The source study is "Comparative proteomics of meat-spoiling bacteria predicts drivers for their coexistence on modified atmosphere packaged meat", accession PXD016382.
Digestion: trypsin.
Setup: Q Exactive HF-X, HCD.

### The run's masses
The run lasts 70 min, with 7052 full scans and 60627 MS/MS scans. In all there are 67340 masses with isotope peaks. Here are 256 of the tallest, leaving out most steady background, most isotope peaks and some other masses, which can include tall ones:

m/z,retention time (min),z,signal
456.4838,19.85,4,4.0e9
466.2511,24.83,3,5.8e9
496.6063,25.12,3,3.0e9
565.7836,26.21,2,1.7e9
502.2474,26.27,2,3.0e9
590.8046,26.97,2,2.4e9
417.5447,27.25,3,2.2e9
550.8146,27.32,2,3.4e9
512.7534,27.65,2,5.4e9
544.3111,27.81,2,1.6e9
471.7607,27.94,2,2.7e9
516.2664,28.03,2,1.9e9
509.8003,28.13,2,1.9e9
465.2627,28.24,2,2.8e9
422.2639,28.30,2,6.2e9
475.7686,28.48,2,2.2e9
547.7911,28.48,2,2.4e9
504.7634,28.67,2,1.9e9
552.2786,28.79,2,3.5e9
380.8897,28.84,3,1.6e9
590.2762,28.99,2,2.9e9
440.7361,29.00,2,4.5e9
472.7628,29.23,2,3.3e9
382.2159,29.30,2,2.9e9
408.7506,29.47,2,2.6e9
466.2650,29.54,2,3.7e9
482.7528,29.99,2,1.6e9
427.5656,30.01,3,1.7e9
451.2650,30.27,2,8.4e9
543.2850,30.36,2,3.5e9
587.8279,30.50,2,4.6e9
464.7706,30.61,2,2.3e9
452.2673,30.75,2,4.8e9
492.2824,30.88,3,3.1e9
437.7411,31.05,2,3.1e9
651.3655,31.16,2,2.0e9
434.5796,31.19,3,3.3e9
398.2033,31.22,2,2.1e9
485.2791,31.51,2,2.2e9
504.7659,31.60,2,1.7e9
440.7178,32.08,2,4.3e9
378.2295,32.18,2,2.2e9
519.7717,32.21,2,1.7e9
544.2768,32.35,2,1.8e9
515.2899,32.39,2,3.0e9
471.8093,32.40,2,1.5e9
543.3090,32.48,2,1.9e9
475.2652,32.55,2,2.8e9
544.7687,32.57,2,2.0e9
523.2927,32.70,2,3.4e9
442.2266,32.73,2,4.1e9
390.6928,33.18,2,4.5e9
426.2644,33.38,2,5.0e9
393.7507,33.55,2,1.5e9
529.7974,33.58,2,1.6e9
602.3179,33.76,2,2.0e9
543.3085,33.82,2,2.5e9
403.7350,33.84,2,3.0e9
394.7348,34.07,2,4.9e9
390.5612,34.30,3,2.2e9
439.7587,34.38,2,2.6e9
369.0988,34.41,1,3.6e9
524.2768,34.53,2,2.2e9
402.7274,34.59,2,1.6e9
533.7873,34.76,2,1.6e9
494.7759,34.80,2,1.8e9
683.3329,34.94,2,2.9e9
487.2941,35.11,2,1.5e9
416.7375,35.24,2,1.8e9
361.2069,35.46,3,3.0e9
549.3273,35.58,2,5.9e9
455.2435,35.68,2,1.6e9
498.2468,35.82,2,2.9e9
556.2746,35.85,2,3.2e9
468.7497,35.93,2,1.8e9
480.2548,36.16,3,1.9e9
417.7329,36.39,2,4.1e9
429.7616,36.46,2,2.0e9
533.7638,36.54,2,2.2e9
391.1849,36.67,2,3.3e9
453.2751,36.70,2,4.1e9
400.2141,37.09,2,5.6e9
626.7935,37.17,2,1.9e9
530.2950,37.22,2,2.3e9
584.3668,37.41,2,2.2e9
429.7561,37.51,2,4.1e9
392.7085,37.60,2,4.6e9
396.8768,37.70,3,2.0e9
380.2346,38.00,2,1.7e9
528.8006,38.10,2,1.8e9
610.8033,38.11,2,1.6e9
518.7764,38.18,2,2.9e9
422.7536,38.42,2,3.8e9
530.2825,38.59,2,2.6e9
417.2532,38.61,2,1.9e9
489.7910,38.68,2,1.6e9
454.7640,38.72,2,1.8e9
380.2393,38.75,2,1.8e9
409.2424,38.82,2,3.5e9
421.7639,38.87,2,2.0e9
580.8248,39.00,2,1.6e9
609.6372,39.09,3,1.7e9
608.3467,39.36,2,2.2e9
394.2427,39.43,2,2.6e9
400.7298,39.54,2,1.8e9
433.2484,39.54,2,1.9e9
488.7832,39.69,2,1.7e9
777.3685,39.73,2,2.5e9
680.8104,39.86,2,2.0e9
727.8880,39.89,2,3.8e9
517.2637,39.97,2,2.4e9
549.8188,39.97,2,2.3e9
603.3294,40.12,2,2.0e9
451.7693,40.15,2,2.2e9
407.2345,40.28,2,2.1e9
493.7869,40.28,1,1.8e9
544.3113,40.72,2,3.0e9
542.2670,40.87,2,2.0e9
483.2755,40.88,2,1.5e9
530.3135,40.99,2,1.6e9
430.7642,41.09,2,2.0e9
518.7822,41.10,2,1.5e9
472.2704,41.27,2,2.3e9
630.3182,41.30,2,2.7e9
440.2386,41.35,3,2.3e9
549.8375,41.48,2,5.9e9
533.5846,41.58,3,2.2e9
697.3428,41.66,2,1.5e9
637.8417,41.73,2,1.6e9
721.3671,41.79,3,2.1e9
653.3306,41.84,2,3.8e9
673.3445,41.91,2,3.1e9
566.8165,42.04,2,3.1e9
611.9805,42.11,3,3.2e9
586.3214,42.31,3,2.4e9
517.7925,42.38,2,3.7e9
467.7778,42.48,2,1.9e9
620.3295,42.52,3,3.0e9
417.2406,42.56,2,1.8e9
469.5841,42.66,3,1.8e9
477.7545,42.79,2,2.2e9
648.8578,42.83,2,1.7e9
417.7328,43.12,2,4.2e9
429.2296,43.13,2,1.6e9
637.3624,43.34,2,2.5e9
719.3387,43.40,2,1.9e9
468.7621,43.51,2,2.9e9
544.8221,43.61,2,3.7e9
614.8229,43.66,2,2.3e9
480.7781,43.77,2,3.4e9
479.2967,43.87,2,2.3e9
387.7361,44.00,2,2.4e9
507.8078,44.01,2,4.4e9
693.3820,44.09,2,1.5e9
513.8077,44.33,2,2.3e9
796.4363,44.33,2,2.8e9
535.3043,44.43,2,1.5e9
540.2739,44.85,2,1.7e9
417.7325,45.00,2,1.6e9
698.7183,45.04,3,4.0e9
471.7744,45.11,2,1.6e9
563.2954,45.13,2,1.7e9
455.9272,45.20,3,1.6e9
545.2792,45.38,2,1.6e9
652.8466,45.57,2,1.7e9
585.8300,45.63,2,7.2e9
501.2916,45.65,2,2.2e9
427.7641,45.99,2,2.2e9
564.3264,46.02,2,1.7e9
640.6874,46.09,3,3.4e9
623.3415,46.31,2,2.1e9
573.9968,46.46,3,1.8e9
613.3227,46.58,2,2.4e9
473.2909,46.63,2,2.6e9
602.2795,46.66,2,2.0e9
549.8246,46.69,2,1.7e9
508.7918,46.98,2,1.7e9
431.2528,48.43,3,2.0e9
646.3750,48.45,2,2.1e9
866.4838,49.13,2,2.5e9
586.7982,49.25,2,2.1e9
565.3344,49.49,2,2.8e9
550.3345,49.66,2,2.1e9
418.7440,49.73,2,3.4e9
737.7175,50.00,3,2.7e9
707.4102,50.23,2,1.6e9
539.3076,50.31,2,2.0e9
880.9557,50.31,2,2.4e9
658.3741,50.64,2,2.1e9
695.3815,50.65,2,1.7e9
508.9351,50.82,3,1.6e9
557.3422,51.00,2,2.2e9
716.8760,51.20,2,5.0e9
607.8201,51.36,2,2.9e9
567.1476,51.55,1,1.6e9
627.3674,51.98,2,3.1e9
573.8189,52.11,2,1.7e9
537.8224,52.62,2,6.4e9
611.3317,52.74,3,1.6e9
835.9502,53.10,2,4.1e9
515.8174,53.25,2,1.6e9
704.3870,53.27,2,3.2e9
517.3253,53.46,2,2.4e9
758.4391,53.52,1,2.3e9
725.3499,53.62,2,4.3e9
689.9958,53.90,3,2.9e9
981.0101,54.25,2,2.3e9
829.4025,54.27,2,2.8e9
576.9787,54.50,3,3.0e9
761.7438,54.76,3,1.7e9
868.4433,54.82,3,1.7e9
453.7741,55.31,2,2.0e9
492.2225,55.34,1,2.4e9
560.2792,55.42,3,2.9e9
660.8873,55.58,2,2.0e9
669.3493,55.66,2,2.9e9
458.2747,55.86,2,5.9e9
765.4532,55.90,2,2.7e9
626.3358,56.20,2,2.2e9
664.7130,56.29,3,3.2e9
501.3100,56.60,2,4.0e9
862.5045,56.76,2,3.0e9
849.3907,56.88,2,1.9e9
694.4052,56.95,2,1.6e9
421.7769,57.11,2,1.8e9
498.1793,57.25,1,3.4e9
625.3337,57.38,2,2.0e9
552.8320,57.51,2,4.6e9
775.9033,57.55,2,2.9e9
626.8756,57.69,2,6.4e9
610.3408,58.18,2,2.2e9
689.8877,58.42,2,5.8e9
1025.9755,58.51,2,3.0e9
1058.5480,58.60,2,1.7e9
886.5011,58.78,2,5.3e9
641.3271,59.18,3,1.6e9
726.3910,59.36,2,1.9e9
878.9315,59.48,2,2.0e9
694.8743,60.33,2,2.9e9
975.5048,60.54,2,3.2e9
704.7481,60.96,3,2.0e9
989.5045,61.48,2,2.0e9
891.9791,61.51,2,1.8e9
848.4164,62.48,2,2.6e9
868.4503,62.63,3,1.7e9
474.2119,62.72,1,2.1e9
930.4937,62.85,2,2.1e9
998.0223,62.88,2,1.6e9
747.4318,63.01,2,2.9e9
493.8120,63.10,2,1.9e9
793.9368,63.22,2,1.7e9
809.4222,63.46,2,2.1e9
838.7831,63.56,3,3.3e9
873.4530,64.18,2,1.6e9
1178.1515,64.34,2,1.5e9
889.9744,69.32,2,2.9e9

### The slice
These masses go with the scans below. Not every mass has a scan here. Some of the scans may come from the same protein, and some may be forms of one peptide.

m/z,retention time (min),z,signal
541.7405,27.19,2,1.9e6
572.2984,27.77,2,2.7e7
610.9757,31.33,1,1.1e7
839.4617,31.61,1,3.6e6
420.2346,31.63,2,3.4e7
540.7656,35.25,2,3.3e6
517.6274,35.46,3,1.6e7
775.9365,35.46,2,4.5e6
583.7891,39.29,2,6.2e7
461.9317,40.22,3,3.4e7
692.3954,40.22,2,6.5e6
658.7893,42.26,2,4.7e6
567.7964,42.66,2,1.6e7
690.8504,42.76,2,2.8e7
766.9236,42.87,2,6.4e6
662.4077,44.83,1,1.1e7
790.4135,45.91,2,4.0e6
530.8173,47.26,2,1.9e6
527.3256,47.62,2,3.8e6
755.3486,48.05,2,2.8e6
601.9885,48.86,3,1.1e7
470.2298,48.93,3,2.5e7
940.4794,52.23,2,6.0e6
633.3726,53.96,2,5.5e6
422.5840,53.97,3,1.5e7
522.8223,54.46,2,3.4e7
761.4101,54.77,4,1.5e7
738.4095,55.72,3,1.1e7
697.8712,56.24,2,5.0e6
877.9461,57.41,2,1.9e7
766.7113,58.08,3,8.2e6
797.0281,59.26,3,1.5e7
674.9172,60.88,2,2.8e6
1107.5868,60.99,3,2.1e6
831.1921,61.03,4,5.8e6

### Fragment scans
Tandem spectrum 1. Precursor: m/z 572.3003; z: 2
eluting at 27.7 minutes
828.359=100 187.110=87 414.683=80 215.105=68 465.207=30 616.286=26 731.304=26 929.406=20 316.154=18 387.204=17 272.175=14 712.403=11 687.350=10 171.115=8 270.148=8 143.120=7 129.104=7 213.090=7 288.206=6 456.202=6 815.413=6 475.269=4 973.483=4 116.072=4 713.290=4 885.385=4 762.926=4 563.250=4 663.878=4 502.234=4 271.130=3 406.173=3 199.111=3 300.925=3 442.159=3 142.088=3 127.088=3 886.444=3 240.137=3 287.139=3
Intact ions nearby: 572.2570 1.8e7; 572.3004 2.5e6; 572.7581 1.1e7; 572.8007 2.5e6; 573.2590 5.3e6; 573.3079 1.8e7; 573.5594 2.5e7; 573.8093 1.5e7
Interpreted peaks: 687.350 = y6, 815.413 = y7, 886.444 = y8, 973.483 = y9, 171.115 = b2, 502.234 = y4-NH3, 240.137 = b3-H2O, 143.120 = a2
Peptide candidates:
- GISAQAPENTR: 90%
From: Glycerophosphoryl diester phosphodiesterase (KIJ07_06415, A0ABS7V4Z2)
Apparently also in the isolation window: DVTPDNDDRP/2 at m/z 572.26, with 116.072 = y1, 215.105 = b2, 272.175 = y2, 316.154 = b3, 387.204 = y3, 731.304 = y6, 828.359 = y7, 929.406 = y8

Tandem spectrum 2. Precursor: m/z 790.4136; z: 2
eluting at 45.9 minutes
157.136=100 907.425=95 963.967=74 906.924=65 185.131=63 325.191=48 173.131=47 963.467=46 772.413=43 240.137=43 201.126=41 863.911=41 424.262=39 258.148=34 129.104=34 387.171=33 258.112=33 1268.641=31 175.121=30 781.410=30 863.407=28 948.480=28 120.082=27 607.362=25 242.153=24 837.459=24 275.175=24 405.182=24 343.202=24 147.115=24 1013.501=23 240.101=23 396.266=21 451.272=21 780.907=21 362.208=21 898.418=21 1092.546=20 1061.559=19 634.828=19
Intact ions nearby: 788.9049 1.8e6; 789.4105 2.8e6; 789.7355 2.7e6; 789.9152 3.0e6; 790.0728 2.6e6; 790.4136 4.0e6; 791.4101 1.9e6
Interpreted peaks: 147.115 = y1, 275.175 = y2, 948.480 = y8, 1061.559 = y9, 258.112 = b2, 405.182 = b3, 129.104 = y1-H2O, 258.148 = y2-NH3, 240.101 = b2-H2O, 387.171 = b3-H2O, 780.907 = prec-H2O++, 120.082 = imm(F), 781.410 = prec-H2O++ iso1
Peptide candidates:
- EQFLIDKLSDDQK picked at isotope +1: 99%
From: DUF2075 domain-containing protein (KII88_03155, A0AB35FY09)

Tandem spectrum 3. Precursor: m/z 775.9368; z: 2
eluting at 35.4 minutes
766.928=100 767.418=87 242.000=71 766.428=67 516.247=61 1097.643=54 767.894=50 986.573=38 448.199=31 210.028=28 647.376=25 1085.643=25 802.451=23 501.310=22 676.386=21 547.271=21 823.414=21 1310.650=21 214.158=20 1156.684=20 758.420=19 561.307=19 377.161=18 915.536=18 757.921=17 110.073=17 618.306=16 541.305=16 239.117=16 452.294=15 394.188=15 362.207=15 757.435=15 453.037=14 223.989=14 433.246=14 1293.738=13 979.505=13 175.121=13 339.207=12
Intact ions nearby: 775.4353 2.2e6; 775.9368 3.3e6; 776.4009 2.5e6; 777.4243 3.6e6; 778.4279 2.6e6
Interpreted peaks: 362.207 = y4, 433.246 = y5, 561.307 = y7, 802.451 = y9, 915.536 = y10, 986.573 = y11, 1085.643 = y12, 1156.684 = y13, 1293.738 = y14, 647.376 = y14++, 394.188 = b3, 239.117 = b2-H2O, 377.161 = b3-NH3, 448.199 = b4-NH3, 547.271 = b5-NH3, 618.306 = b6-NH3, 766.428 = prec-H2O++, 766.928 = prec-NH3++, 110.073 = imm(H)
Peptide candidates:
- QQHAVAIIQGAAGTGK picked at isotope +1: 99%
From: DUF2075 domain-containing protein (KII88_03155, A0AB35FY09)

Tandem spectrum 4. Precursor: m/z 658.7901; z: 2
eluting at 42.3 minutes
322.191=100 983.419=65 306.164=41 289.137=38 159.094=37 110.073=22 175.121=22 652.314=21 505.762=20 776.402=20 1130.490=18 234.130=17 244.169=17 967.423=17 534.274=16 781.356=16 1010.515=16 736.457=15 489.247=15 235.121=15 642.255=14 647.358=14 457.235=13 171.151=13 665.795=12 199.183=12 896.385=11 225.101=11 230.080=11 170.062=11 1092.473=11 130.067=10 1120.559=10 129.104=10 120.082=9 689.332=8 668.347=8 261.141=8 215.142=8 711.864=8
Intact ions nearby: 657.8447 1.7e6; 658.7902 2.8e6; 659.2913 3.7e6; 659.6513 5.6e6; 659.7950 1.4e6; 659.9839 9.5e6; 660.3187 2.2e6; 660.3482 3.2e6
Interpreted peaks: 175.121 = y1, 489.247 = y4, 652.314 = y5, 781.356 = y6, 896.385 = y7, 983.419 = y8, 1130.490 = y9, 306.164 = a2, 120.082 = imm(F), 159.094 = imm(W)
Peptide candidates:
- WFSDEYANER: 99%
From: Glycerophosphoryl diester phosphodiesterase (KIJ07_06415, A0ABS7V4Z2)

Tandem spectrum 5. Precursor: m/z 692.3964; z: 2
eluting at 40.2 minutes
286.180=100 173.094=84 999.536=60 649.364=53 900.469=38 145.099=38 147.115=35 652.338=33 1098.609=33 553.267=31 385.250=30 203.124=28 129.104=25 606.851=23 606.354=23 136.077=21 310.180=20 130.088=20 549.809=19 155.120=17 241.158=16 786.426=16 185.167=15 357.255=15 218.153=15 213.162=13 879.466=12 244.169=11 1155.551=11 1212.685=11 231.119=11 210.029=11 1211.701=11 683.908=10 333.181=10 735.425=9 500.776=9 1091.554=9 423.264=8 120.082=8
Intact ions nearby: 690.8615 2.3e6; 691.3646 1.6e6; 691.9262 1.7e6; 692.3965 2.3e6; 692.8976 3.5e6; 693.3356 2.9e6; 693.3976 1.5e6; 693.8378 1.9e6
Interpreted peaks: 147.115 = y1, 310.180 = y2, 423.264 = y3, 649.364 = y5, 786.426 = y6, 900.469 = y7, 999.536 = y8, 1098.609 = y9, 549.809 = y9++, 1211.701 = y10, 606.354 = y10++, 173.094 = b2, 286.180 = b3, 385.250 = b4, 735.425 = b7, 129.104 = y1-H2O, 130.088 = y1-NH3, 145.099 = a2, 357.255 = a4, 185.167 = internal-LV-CO, 213.162 = internal-LV, 136.077 = imm(Y), 606.851 = y10++ iso1
Peptide candidates:
- TALVVNHPELYK: 99%
From: DUF2075 domain-containing protein (KII88_03155, A0AB35FY09)
Apparently also in the isolation window: VMEM(ox)NIVGYDAK/2 at m/z 693.34, with 218.153 = y2, 231.119 = b2, 333.181 = y3, 553.267 = y5, 652.338 = y6, 879.466 = y8, 1155.551 = y10

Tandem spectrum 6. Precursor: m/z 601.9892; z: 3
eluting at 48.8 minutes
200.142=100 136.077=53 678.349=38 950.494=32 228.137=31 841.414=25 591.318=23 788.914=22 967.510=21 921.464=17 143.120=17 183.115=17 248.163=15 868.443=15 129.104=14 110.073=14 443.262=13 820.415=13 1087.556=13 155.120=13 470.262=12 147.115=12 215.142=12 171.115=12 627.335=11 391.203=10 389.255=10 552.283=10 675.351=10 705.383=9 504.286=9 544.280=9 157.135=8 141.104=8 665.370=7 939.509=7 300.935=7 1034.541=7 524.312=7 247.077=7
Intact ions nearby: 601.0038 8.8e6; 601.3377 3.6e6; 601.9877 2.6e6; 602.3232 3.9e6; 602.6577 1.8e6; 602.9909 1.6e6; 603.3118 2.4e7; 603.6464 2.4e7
Interpreted peaks: 147.115 = y1, 248.163 = y2, 524.312 = y4, 950.494 = y8, 1087.556 = y9, 544.280 = y9++, 675.351 = y11++, 788.914 = y14++, 228.137 = b2, 129.104 = y1-H2O, 820.415 = b15-H2O++, 200.142 = a2, 143.120 = internal-IG-CO, 171.115 = internal-IG, 215.142 = internal-LT, 391.203 = internal-GAVY, 110.073 = imm(H), 136.077 = imm(Y)
Peptide candidates:
- NIGAVYVHPDVDYLTK: 90%
From: Glycerophosphoryl diester phosphodiesterase (KIJ07_06415, A0ABS7V4Z2)

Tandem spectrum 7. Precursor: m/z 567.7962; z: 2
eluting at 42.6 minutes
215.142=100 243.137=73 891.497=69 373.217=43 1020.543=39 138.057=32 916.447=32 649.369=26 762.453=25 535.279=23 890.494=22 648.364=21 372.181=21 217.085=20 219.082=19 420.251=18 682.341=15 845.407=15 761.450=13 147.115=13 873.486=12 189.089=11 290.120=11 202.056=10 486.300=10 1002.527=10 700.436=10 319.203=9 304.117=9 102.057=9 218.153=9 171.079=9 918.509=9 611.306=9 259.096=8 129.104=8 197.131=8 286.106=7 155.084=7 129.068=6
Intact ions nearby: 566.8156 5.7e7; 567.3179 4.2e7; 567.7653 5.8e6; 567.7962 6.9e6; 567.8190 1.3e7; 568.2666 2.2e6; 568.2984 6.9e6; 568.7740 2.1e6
Interpreted peaks: 147.115 = y1, 373.217 = y3, 486.300 = y4, 700.436 = y6, 918.509 = y8, 217.085 = b2, 304.117 = b3, 129.104 = y1-H2O, 286.106 = b3-H2O, 189.089 = a2, 102.057 = imm(E)
Peptide candidates:
- TDSMTIIPEK: 90%
From: DUF2075 domain-containing protein (KII88_03155, A0AB35FY09)
Apparently also in the isolation window: IEELLDTTAK/2 at m/z 566.82, with 218.153 = y2, 243.137 = b2, 319.203 = y3, 372.181 = b3, 420.251 = y4, 535.279 = y5, 648.364 = y6, 761.450 = y7, 890.494 = y8

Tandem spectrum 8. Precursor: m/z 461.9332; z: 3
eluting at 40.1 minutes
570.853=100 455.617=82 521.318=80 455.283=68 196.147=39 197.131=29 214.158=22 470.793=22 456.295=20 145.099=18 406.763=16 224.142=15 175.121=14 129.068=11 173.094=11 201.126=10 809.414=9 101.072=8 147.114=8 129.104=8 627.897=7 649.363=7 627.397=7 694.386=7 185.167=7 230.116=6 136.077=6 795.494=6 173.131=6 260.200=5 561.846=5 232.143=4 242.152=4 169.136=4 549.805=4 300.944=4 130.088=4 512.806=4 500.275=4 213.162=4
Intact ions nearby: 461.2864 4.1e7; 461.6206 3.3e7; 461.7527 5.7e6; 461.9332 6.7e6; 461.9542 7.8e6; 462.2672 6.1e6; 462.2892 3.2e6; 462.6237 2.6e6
Same neutral mass as scan 5, at another charge and at about the same time. The peaks in common include that scan's b2, y1, y5 and y9++.
Interpreted peaks: 147.114 = y1, 649.363 = y5, 500.275 = y8++, 549.805 = y9++, 173.094 = b2, 129.104 = y1-H2O, 130.088 = y1-NH3, 145.099 = a2, 136.077 = imm(Y)
Peptide candidates:
- TALVVNHPELYK: 90%
From: DUF2075 domain-containing protein (KII88_03155, A0AB35FY09)

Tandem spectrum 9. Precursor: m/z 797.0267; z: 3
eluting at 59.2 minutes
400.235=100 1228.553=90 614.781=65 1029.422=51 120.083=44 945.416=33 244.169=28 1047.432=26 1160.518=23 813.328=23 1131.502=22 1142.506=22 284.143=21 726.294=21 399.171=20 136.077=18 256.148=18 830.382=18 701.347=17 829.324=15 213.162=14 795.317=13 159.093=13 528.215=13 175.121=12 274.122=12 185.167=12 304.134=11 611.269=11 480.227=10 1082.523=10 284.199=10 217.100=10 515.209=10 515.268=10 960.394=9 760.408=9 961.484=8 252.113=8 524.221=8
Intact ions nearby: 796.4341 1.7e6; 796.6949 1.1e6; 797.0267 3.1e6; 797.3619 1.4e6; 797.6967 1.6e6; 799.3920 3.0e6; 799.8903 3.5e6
Interpreted peaks: 175.121 = y1, 400.235 = y3, 515.268 = y4, 701.347 = y5, 830.382 = y6, 945.416 = y7, 1131.502 = y8, 1228.553 = y9, 614.781 = y9++, 252.113 = b2, 480.227 = b4, 611.269 = b5, 726.294 = b6, 813.328 = b7, 960.394 = b8, 1047.432 = b9, 524.221 = b9++, 1160.518 = b10, 795.317 = b7-H2O, 1029.422 = b9-H2O, 515.209 = b9-H2O++, 1142.506 = b10-H2O, 256.148 = internal-PW-CO, 284.143 = internal-PW, 399.171 = internal-PWD, 528.215 = internal-PWDE, 829.324 = internal-PWDEWD, 120.083 = imm(F), 159.093 = imm(W)
Peptide candidates:
- HNVEMDSFSLPWDEWDPQR picked at isotope +1: 99%
From: DUF2075 domain-containing protein (KII88_03155, A0AB35FY09)

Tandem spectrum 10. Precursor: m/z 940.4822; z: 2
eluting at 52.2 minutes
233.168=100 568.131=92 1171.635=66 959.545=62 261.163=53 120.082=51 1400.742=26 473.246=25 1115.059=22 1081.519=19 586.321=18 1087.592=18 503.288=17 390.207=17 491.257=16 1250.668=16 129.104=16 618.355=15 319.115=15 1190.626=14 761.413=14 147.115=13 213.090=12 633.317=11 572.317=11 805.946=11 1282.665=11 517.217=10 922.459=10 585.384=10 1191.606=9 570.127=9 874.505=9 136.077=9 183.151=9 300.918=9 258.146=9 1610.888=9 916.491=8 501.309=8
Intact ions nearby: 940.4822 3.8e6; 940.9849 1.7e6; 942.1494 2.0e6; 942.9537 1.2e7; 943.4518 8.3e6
Interpreted peaks: 147.115 = y1, 503.288 = y4, 1190.626 = y10, 258.146 = y2-NH3
Peptide candidates:
- VSNGSGSVNDMTLIDLQK picked at isotope +2: 55%
- anything else: 45%
From: Glycerophosphoryl diester phosphodiesterase (KIJ07_06415, A0ABS7V4Z2), if the peptide is right

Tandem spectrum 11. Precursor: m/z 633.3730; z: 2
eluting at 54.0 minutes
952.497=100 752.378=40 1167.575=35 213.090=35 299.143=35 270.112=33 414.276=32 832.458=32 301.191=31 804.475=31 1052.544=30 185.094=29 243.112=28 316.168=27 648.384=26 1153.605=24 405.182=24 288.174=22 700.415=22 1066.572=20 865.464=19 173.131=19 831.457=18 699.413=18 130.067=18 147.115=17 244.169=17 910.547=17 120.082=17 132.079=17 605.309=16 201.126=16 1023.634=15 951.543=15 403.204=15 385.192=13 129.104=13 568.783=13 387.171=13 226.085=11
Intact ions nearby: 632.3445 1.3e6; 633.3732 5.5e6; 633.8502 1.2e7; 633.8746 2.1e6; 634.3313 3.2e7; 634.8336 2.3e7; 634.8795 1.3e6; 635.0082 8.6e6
Interpreted peaks: 147.115 = y1, 910.547 = y8, 1023.634 = y9, 243.112 = b2, 129.104 = y1-H2O, 201.126 = y2-NH3, 226.085 = b2-NH3
Peptide candidates:
- NQLTDLIHLAK: 90%
From: DUF2075 domain-containing protein (KII88_03155, A0AB35FY09)

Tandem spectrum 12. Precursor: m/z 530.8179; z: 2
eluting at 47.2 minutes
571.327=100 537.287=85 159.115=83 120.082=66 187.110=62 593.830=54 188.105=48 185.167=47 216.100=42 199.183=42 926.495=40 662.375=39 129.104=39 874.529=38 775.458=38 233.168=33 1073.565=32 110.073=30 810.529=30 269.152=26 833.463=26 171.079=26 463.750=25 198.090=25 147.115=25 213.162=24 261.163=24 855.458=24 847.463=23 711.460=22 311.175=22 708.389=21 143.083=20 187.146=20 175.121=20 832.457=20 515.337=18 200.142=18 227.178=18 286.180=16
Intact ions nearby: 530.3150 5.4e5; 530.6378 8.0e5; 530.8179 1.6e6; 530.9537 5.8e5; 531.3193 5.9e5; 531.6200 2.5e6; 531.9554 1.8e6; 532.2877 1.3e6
Interpreted peaks: 175.121 = y1, 515.337 = y4, 662.375 = y5, 775.458 = y6, 874.529 = y7, 187.110 = b2, 286.180 = b3, 711.460 = y6-CH4SO, 810.529 = y7-CH4SO, 159.115 = a2
Peptide candidates:
- SVVLM(ox)QLVR: 99%
From: DUF2075 domain-containing protein (KII88_03155, A0AB35FY09)

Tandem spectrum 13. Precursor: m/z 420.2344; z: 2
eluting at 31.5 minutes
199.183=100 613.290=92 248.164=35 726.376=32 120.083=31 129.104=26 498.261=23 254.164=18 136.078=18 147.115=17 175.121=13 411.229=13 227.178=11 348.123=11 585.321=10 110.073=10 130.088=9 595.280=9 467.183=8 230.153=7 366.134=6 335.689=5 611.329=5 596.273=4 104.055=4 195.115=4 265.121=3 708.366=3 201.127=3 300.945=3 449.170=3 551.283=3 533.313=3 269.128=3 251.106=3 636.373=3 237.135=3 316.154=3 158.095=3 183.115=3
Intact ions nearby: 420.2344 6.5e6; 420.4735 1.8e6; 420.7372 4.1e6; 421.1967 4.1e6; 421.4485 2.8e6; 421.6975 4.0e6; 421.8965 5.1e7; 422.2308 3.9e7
Interpreted peaks: 147.115 = y1, 248.164 = y2, 411.229 = y3, 498.261 = y4, 613.290 = y5, 726.376 = y6, 227.178 = b2, 129.104 = y1-H2O, 130.088 = y1-NH3, 230.153 = y2-H2O, 595.280 = y5-H2O, 708.366 = y6-H2O, 199.183 = a2, 251.106 = internal-SY, 265.121 = internal-YT, 316.154 = internal-IDS, 348.123 = internal-DSY-H2O, 366.134 = internal-DSY, 467.183 = internal-DSYT, 136.078 = imm(Y)
Peptide candidates:
- LIDSYTK: 99%
From: Recombination protein RecR (recR, A0AB35G1A2)

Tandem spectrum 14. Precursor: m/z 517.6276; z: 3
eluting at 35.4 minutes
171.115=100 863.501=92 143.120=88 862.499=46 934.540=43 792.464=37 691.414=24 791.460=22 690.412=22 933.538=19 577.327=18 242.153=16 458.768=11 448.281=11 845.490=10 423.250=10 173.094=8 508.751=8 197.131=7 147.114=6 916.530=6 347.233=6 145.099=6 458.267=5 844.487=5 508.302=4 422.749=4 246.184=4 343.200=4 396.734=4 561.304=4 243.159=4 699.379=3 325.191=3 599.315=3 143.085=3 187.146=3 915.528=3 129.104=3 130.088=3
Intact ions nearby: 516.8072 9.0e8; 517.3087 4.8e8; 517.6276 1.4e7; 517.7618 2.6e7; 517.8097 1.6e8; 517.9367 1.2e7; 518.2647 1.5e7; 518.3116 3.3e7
Interpreted peaks: none made
Peptide candidates: no confident match

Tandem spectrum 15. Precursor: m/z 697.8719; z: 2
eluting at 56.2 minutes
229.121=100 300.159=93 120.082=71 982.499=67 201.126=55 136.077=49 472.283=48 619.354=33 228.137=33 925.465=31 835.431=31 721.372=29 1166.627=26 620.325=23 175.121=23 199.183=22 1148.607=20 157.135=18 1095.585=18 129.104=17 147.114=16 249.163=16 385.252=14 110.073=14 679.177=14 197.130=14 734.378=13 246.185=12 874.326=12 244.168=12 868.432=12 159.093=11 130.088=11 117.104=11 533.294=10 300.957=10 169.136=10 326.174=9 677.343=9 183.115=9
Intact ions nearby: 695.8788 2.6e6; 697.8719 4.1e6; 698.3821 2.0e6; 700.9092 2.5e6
Interpreted peaks: 147.114 = y1, 246.185 = y2, 472.283 = y4, 619.354 = y5, 734.378 = y6, 835.431 = y7, 982.499 = y8, 1095.585 = y9, 1166.627 = y10, 229.121 = b2, 300.159 = b3, 129.104 = y1-H2O, 130.088 = y1-NH3, 1148.607 = y10-H2O, 201.126 = a2, 326.174 = internal-PEV, 120.082 = imm(F)
Peptide candidates:
- VEAIFTDFPEVK: 99%
From: Glycerophosphoryl diester phosphodiesterase (KIJ07_06415, A0ABS7V4Z2)

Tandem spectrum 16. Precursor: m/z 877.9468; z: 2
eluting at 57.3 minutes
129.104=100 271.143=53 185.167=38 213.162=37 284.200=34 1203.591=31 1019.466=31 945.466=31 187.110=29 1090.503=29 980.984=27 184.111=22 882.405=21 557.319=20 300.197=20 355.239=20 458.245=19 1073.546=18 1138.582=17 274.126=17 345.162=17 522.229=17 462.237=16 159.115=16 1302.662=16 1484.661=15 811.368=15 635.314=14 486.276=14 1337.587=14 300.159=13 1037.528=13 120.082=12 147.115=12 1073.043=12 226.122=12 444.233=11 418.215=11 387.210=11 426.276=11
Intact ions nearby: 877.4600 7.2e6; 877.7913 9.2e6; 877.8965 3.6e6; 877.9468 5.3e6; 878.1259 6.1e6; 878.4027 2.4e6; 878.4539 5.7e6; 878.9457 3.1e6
Interpreted peaks: 147.115 = y1, 462.237 = y8++, 1138.582 = y10, 635.314 = y11++, 187.110 = b2, 300.197 = b3, 1337.587 = b12, 129.104 = y1-H2O, 1090.503 = b10-H2O, 159.115 = a2
Peptide candidates:
- SVIADMNTYINDSLAK: 90%
From: DUF2075 domain-containing protein (KII88_03155, A0AB35FY09)
Apparently also in the isolation window: IVAAMALAGSENSLVLAHAAYDETGR/3 at m/z 877.46, with 213.162 = b2, 284.200 = b3, 355.239 = b4, 486.276 = b5, 557.319 = b6, 811.368 = y7, 882.405 = y8, 1019.466 = y9, 1203.591 = y11

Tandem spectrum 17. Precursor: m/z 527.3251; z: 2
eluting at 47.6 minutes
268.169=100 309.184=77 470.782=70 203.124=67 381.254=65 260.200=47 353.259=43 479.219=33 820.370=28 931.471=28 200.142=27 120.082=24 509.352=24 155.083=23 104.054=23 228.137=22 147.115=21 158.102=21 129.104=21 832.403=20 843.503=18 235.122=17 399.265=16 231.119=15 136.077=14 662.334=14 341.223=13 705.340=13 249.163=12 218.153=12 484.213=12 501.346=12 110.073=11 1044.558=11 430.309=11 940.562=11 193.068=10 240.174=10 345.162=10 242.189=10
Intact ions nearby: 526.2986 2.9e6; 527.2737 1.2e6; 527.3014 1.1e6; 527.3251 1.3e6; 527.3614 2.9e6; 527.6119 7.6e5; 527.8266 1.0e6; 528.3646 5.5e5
Interpreted peaks: 147.115 = y1, 218.153 = y2, 501.346 = y5, 843.503 = y8, 940.562 = y9, 470.782 = y9++, 129.104 = y1-H2O, 200.142 = y2-H2O
Peptide candidates:
- LPDNIVAIAK: 90%
From: Glycerophosphoryl diester phosphodiesterase (KIJ07_06415, A0ABS7V4Z2)

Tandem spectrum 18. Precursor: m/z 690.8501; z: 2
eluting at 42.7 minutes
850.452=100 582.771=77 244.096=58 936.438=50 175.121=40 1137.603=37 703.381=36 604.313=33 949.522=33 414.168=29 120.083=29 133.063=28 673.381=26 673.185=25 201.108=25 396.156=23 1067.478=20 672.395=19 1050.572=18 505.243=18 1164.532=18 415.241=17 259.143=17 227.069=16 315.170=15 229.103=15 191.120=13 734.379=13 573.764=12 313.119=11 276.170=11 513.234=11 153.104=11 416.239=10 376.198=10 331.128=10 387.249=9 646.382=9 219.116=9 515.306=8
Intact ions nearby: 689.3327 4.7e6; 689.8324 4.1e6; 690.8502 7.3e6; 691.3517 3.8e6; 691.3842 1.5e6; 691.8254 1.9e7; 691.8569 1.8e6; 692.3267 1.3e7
Interpreted peaks: 175.121 = y1, 376.198 = y3, 505.243 = y4, 604.313 = y5, 703.381 = y6, 850.452 = y7, 949.522 = y8, 1050.572 = y9, 1137.603 = y10, 244.096 = b2, 331.128 = b3, 227.069 = b2-NH3, 313.119 = b3-H2O, 414.168 = b4-H2O, 513.234 = b5-H2O, 120.083 = imm(F)
Peptide candidates:
- DQSTVFVVENSR: 99%
From: Recombination protein RecR (recR, A0AB35G1A2)

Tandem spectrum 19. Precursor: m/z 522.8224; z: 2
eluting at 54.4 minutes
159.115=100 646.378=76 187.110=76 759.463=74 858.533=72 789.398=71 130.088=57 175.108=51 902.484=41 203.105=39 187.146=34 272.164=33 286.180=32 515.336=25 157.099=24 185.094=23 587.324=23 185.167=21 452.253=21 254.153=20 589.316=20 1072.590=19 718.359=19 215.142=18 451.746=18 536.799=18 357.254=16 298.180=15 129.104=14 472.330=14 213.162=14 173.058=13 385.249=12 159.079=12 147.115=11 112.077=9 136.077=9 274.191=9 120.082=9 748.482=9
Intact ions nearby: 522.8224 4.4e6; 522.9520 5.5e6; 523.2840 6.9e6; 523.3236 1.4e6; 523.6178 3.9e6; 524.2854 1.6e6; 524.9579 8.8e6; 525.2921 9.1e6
Against scan 12, the neutral mass is about 15.99 Da lighter. Recurring here: that scan's b2, b3 and y4. Shifted by that mass: that scan's y5 to 646.378, y6 to 759.463, y7 to 858.533.
Interpreted peaks: 274.191 = y2, 515.336 = y4, 646.378 = y5, 759.463 = y6, 858.533 = y7, 187.110 = b2, 286.180 = b3, 159.115 = a2
Peptide candidates:
- SVVLMQLVR: 99%
From: DUF2075 domain-containing protein (KII88_03155, A0AB35FY09)

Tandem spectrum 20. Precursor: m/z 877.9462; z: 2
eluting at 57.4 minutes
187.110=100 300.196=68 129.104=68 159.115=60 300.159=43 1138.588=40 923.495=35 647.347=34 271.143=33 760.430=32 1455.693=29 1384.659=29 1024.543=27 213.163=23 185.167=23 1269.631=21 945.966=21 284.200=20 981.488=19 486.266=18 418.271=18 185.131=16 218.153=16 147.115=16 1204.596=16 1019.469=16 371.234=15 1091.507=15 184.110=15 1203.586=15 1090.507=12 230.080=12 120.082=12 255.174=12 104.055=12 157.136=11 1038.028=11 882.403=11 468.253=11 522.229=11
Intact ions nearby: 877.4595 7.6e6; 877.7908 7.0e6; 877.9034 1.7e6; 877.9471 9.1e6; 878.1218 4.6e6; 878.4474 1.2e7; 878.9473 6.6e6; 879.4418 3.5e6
The same precursor as scan 16 and at about the same time. Recurring here: that scan's b2, b3, y1 and y10.
Interpreted peaks: 147.115 = y1, 218.153 = y2, 418.271 = y4, 647.347 = y6, 760.430 = y7, 923.495 = y8, 1024.543 = y9, 1138.588 = y10, 1269.631 = y11, 1384.659 = y12, 1455.693 = y13, 187.110 = b2, 300.196 = b3, 371.234 = b4, 486.266 = b5, 129.104 = y1-H2O, 468.253 = b5-H2O, 159.115 = a2, 157.136 = internal-IA-CO, 185.131 = internal-IA, 230.080 = internal-ND, 300.159 = internal-IAD, 104.055 = imm(M)
Peptide candidates:
- SVIADMNTYINDSLAK: 99%
From: DUF2075 domain-containing protein (KII88_03155, A0AB35FY09)
Apparently also in the isolation window: IVAAMALAGSENSLVLAHAAYDETGR/3 at m/z 877.46, with 213.163 = b2, 284.200 = b3, 882.403 = y8, 1019.469 = y9, 1090.507 = y10, 1203.586 = y11

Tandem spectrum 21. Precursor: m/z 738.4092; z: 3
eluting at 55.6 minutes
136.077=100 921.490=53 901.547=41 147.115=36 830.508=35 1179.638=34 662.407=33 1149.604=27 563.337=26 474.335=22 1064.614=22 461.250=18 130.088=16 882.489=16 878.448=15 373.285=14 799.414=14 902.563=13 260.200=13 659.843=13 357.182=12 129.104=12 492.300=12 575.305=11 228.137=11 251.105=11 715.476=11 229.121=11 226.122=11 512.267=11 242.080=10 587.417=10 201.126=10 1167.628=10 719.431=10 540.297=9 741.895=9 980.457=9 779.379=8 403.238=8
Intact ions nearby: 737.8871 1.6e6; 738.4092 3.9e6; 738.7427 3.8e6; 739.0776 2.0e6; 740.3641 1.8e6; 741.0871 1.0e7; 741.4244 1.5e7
Interpreted peaks: 147.115 = y1, 260.200 = y2, 373.285 = y3, 474.335 = y4, 587.417 = y5, 715.476 = y6, 830.508 = y7, 901.547 = y8, 1064.614 = y9, 1179.638 = y10, 492.300 = b5, 563.337 = b6, 662.407 = b7, 719.431 = b8, 921.490 = b10, 461.250 = b10++, 1149.604 = b12, 575.305 = b12++, 129.104 = y1-H2O, 130.088 = y1-NH3, 201.126 = internal-DI-CO, 228.137 = internal-AVG, 229.121 = internal-DI, 357.182 = internal-DQL, 136.077 = imm(Y)
Peptide candidates:
- LAHGLAVGSDIDYADQLTLIK: 99%
From: Recombination protein RecR (recR, A0AB35G1A2)

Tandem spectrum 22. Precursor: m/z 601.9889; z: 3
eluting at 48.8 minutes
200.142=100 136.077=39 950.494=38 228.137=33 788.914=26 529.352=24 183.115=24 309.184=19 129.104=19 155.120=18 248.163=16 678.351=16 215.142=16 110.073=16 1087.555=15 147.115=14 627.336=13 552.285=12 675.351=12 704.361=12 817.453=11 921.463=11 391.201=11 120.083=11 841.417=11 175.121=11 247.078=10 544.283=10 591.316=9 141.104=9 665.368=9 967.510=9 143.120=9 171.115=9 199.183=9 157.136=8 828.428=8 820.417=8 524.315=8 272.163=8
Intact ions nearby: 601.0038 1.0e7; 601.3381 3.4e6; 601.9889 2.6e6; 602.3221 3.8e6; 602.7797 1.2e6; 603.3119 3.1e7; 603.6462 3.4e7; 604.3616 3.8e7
Same precursor as scan 6 and at about the same time. Recurring here: scan 6's y1, y2, y4, y8, y9, y9++, y11++ and y14++.
Interpreted peaks: 147.115 = y1, 248.163 = y2, 524.315 = y4, 950.494 = y8, 1087.555 = y9, 544.283 = y9++, 675.351 = y11++, 788.914 = y14++, 228.137 = b2, 129.104 = y1-H2O, 820.417 = b15-H2O++, 200.142 = a2, 143.120 = internal-IG-CO, 171.115 = internal-IG, 215.142 = internal-LT, 391.201 = internal-GAVY, 110.073 = imm(H), 136.077 = imm(Y)
Peptide candidates:
- NIGAVYVHPDVDYLTK: 90%
From: Glycerophosphoryl diester phosphodiesterase (KIJ07_06415, A0ABS7V4Z2)

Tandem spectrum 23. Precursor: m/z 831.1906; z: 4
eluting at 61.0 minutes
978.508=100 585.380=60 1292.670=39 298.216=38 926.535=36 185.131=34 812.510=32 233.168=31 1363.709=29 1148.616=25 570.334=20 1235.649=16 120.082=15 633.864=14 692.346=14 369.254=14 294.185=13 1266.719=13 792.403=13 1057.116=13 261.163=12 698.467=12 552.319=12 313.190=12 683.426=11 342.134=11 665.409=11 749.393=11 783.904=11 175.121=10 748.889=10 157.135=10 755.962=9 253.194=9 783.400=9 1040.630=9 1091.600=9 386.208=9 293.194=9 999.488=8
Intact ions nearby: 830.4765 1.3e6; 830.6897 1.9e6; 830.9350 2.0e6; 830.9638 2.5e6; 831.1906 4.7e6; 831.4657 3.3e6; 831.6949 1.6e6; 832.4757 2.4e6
Interpreted peaks: 175.121 = y1, 585.380 = y5, 293.194 = y5++, 698.467 = y6, 812.510 = y7, 1040.630 = y9, 1266.719 = y11, 633.864 = y11++, 999.488 = b8, 692.346 = b12++, 748.889 = b13++, 792.403 = b14++, 783.400 = b14-H2O++, 783.904 = b14-NH3++, 342.134 = internal-PED, 749.393 = b13++ iso1
Peptide candidates:
- DYHGLYHILN(deam)GVISPSAGTGPEDINLPSLIR picked at isotope +2: 90%
From: Recombination protein RecR (recR, A0AB35G1A2)

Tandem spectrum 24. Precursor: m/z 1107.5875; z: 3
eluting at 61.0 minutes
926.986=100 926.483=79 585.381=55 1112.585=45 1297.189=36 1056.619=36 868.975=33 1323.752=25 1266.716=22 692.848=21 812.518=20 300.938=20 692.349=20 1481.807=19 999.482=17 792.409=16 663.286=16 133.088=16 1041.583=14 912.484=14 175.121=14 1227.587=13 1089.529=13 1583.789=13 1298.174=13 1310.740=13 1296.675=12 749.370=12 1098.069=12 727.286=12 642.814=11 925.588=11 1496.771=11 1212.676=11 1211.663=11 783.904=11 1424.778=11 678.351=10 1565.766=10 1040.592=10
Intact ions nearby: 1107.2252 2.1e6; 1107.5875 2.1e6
Interpreted peaks: 175.121 = y1, 585.381 = y5, 812.518 = y7, 925.588 = y8, 1040.592 = y9, 1266.716 = y11, 1323.752 = y12, 1424.778 = y13, 1481.807 = y14, 868.975 = y17++, 912.484 = y18++, 999.482 = b8, 1112.585 = b9, 1227.587 = b10, 642.814 = b11++, 692.349 = b12++, 1496.771 = b13, 1583.789 = b14, 792.409 = b14++, 1565.766 = b14-H2O, 783.904 = b14-NH3++, 692.848 = b12++ iso1
Peptide candidates:
- DYHGLYHILN(deam)GVISPSAGTGPEDINLPSLIR picked at isotope +1: 90%
From: Recombination protein RecR (recR, A0AB35G1A2)

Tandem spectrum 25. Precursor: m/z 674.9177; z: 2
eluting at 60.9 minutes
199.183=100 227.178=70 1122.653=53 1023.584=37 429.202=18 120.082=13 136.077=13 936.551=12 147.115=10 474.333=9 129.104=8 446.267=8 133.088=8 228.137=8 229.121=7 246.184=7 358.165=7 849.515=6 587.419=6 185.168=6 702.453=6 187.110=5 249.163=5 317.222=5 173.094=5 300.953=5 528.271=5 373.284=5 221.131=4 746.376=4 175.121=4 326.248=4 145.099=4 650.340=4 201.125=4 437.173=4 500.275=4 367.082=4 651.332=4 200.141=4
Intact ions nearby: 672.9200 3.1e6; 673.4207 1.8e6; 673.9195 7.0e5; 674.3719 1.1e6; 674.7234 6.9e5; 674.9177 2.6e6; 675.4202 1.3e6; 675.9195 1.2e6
Interpreted peaks: 147.115 = y1, 373.284 = y3, 474.333 = y4, 587.419 = y5, 702.453 = y6, 849.515 = y7, 936.551 = y8, 1023.584 = y9, 1122.653 = y10, 227.178 = b2, 326.248 = b3, 129.104 = y1-H2O, 199.183 = a2, 187.110 = internal-VS, 201.125 = internal-DI-CO, 229.121 = internal-DI, 437.173 = internal-SSFD, 120.082 = imm(F)
Peptide candidates:
- IIVSSFDITLLK: 99%
From: Glycerophosphoryl diester phosphodiesterase (KIJ07_06415, A0ABS7V4Z2)

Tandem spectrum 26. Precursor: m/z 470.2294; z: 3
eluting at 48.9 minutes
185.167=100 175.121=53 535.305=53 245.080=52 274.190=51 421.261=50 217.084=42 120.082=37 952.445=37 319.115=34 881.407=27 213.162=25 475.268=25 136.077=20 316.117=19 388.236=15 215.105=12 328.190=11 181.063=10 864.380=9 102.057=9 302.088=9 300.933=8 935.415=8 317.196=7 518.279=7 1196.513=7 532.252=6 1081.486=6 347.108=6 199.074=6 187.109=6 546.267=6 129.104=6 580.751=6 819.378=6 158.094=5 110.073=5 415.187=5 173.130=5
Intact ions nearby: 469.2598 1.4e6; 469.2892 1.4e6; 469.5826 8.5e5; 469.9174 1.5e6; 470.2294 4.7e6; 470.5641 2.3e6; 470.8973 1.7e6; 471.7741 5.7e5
Interpreted peaks: none made
Peptide candidates: unknown

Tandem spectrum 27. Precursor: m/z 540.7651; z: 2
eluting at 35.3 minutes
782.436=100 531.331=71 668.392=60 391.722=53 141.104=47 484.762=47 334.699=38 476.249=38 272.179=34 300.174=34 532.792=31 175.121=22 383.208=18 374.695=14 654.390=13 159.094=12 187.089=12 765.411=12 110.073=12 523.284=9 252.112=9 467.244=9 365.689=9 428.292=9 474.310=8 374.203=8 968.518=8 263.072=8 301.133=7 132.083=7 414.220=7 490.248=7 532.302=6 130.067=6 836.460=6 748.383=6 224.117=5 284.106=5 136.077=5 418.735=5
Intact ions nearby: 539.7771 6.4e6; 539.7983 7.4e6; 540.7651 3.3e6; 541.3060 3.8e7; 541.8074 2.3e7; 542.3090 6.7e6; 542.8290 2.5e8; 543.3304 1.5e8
Interpreted peaks: 428.292 = y4, 654.390 = y6, 263.072 = b2, 136.077 = imm(Y)
Peptide candidates:
- M(ox)DYPEPIAK picked at isotope +1: 35%
- anything else: 65%
From: Recombination protein RecR (recR, A0AB35G1A2), if the peptide is right

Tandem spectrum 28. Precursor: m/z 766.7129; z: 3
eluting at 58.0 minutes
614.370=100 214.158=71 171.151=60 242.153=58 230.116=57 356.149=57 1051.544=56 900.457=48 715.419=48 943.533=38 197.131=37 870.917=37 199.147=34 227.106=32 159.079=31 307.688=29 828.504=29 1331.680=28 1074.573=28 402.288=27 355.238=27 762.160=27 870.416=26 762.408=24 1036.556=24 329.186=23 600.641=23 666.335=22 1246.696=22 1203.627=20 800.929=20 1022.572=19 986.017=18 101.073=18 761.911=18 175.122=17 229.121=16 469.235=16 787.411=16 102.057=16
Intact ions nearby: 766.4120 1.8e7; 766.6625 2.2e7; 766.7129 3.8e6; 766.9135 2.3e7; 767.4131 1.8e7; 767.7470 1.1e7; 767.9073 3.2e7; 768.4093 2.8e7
Interpreted peaks: none made
Peptide candidates: none found

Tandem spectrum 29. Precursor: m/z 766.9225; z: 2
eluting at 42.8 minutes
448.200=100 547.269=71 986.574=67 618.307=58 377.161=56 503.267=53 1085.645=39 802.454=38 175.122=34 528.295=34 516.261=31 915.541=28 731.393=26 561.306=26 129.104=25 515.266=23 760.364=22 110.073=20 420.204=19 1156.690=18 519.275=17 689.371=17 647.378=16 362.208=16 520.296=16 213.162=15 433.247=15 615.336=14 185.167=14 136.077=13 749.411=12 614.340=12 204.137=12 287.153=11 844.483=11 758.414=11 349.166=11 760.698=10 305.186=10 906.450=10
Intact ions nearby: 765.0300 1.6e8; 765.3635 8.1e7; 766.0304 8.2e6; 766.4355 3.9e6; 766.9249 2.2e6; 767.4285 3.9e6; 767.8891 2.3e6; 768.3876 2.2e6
Interpreted peaks: 204.137 = y2, 305.186 = y3, 362.208 = y4, 433.247 = y5, 561.306 = y7, 689.371 = y8, 802.454 = y9, 915.541 = y10, 986.574 = y11, 1085.645 = y12, 1156.690 = y13, 647.378 = y14++, 377.161 = b3, 448.200 = b4, 547.269 = b5, 618.307 = b6, 731.393 = b7, 844.483 = b8, 129.104 = y1-H2O, 349.166 = a3, 420.204 = a4, 519.275 = a5, 758.414 = prec-NH3++, 110.073 = imm(H)
Peptide candidates:
- (pyro)-QQHAVAIIQGAAGTGK: 99%
From: DUF2075 domain-containing protein (KII88_03155, A0AB35FY09)

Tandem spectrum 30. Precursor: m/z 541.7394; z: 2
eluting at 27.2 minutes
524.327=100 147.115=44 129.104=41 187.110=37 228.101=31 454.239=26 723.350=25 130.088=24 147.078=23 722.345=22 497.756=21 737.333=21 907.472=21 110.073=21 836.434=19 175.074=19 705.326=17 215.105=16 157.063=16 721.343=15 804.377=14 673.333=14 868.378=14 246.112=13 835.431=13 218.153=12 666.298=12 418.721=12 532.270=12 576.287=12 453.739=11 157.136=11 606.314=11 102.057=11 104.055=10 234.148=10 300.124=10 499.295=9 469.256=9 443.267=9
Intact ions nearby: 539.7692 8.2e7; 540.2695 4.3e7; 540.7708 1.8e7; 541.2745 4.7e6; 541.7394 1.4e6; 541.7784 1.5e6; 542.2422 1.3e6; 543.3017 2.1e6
Interpreted peaks: 666.298 = y5, 737.333 = y6, 868.378 = y7, 215.105 = b2, 187.110 = a2, 104.055 = imm(M)
Peptide candidates:
- DVMAM(ox)ENTR: 90%
From: Recombination protein RecR (recR, A0AB35G1A2)

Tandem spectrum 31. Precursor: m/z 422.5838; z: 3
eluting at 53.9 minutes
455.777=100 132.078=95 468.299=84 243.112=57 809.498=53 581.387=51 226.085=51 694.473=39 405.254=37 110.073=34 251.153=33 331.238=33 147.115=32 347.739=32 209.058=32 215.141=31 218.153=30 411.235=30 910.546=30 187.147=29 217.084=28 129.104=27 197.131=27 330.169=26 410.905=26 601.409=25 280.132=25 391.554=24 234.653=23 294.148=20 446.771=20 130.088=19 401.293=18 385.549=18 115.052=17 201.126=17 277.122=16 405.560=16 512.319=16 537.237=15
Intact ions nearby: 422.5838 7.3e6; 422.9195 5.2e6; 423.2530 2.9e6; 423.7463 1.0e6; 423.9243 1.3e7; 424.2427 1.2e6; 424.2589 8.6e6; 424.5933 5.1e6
Same neutral mass as scan 11, in a different charge state and at about the same time. Recurring here: that scan's b2, y1 and y8.
Interpreted peaks: 147.115 = y1, 218.153 = y2, 331.238 = y3, 468.299 = y4, 234.653 = y4++, 581.387 = y5, 694.473 = y6, 347.739 = y6++, 809.498 = y7, 405.254 = y7++, 910.546 = y8, 455.777 = y8++, 512.319 = y9++, 243.112 = b2, 129.104 = y1-H2O, 130.088 = y1-NH3, 201.126 = y2-NH3, 446.771 = y8-H2O++, 226.085 = b2-NH3, 187.147 = internal-LT-CO, 197.131 = internal-LT-H2O, 215.141 = internal-LT, 217.084 = internal-TD, 251.153 = internal-IH, 330.169 = internal-LTD, 110.073 = imm(H)
Peptide candidates:
- NQLTDLIHLAK: 99%
From: DUF2075 domain-containing protein (KII88_03155, A0AB35FY09)

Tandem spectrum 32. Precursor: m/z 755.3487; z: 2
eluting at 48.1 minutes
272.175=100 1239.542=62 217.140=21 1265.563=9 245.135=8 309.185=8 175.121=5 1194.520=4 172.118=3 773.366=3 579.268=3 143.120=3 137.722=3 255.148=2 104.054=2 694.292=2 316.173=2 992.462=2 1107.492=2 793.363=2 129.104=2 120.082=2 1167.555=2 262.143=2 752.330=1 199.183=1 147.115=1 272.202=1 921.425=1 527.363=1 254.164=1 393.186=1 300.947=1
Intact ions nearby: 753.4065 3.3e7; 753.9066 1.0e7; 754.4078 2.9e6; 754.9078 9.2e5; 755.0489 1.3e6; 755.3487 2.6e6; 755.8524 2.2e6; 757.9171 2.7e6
Interpreted peaks: 147.115 = y1, 262.143 = y2, 393.186 = y3, 579.268 = y4, 694.292 = y5, 793.363 = y6, 921.425 = y7, 992.462 = y8, 1107.492 = y9, 1194.520 = y10, 1265.563 = y11, 245.135 = b2, 316.173 = b3, 129.104 = y1-H2O, 217.140 = a2, 104.054 = imm(M)
Peptide candidates:
- MIASDAQVDWMDK: 99%
From: DUF2075 domain-containing protein (KII88_03155, A0AB35FY09)

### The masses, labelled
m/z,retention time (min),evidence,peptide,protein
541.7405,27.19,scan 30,DVMAM(ox)ENTR,recR
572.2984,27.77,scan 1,GISAQAPENTR,Glycerophosphoryl diester phosphodiesterase (A0ABS7V4Z2)
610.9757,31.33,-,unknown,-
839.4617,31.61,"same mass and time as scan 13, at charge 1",LIDSYTK,recR
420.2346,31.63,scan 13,LIDSYTK,recR
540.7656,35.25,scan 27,M(ox)DYPEPIAK picked at isotope +1 (only a guess),"recR, if the peptide is right"
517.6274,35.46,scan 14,unknown,-
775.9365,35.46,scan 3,QQHAVAIIQGAAGTGK picked at isotope +1,DUF2075 domain-containing protein (A0AB35FY09)
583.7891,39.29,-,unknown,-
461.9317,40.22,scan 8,TALVVNHPELYK,DUF2075 domain-containing protein (A0AB35FY09)
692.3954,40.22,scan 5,TALVVNHPELYK,DUF2075 domain-containing protein (A0AB35FY09)
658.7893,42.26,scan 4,WFSDEYANER,Glycerophosphoryl diester phosphodiesterase (A0ABS7V4Z2)
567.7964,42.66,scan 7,TDSMTIIPEK,DUF2075 domain-containing protein (A0AB35FY09)
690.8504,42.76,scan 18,DQSTVFVVENSR,recR
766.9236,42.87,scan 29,(pyro)-QQHAVAIIQGAAGTGK,DUF2075 domain-containing protein (A0AB35FY09)
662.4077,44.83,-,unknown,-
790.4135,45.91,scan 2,EQFLIDKLSDDQK picked at isotope +1,DUF2075 domain-containing protein (A0AB35FY09)
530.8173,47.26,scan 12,SVVLM(ox)QLVR,DUF2075 domain-containing protein (A0AB35FY09)
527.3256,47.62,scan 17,LPDNIVAIAK,Glycerophosphoryl diester phosphodiesterase (A0ABS7V4Z2)
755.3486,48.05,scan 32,MIASDAQVDWMDK,DUF2075 domain-containing protein (A0AB35FY09)
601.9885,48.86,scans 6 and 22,NIGAVYVHPDVDYLTK,Glycerophosphoryl diester phosphodiesterase (A0ABS7V4Z2)
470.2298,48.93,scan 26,unknown,-
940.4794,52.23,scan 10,VSNGSGSVNDMTLIDLQK picked at isotope +2 (uncertain),"Glycerophosphoryl diester phosphodiesterase (A0ABS7V4Z2), if the peptide is right"
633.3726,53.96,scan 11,NQLTDLIHLAK,DUF2075 domain-containing protein (A0AB35FY09)
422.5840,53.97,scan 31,NQLTDLIHLAK,DUF2075 domain-containing protein (A0AB35FY09)
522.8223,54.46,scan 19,SVVLMQLVR,DUF2075 domain-containing protein (A0AB35FY09)
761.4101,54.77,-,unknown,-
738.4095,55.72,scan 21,LAHGLAVGSDIDYADQLTLIK,recR
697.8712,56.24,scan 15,VEAIFTDFPEVK,Glycerophosphoryl diester phosphodiesterase (A0ABS7V4Z2)
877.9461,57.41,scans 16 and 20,SVIADMNTYINDSLAK,DUF2075 domain-containing protein (A0AB35FY09)
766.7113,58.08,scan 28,unknown,-
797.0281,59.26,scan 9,HNVEMDSFSLPWDEWDPQR picked at isotope +1,DUF2075 domain-containing protein (A0AB35FY09)
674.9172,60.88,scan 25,IIVSSFDITLLK,Glycerophosphoryl diester phosphodiesterase (A0ABS7V4Z2)
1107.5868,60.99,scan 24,DYHGLYHILN(deam)GVISPSAGTGPEDINLPSLIR picked at isotope +1,recR
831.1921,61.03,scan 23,DYHGLYHILN(deam)GVISPSAGTGPEDINLPSLIR picked at isotope +2,recR

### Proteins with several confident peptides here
- Scans 1, 4, 6, 15, 17, 22 and 25: 6 peptides of Glycerophosphoryl diester phosphodiesterase (KIJ07_06415, A0ABS7V4Z2). These scans cover residues 8-18, 78-87, 138-149, 168-193 and 225-236 of its 238 residues. Scan 10 may belong here too.
- Scans 2, 3, 5, 7, 8, 9, 11, 12, 16, 19, 20, 29, 31 and 32: 9 peptides of DUF2075 domain-containing protein (KII88_03155, A0AB35FY09). These scans cover residues 7-60, 70-81, 140-150, 193-205, 261-279 and 320-329 of its 388 residues.
- Scans 13, 18, 21, 23, 24 and 30: 5 peptides of Recombination protein RecR (recR, A0AB35G1A2). These scans cover residues 10-16, 80-131 and 173-193 of its 201 residues. Scan 27 may belong here too.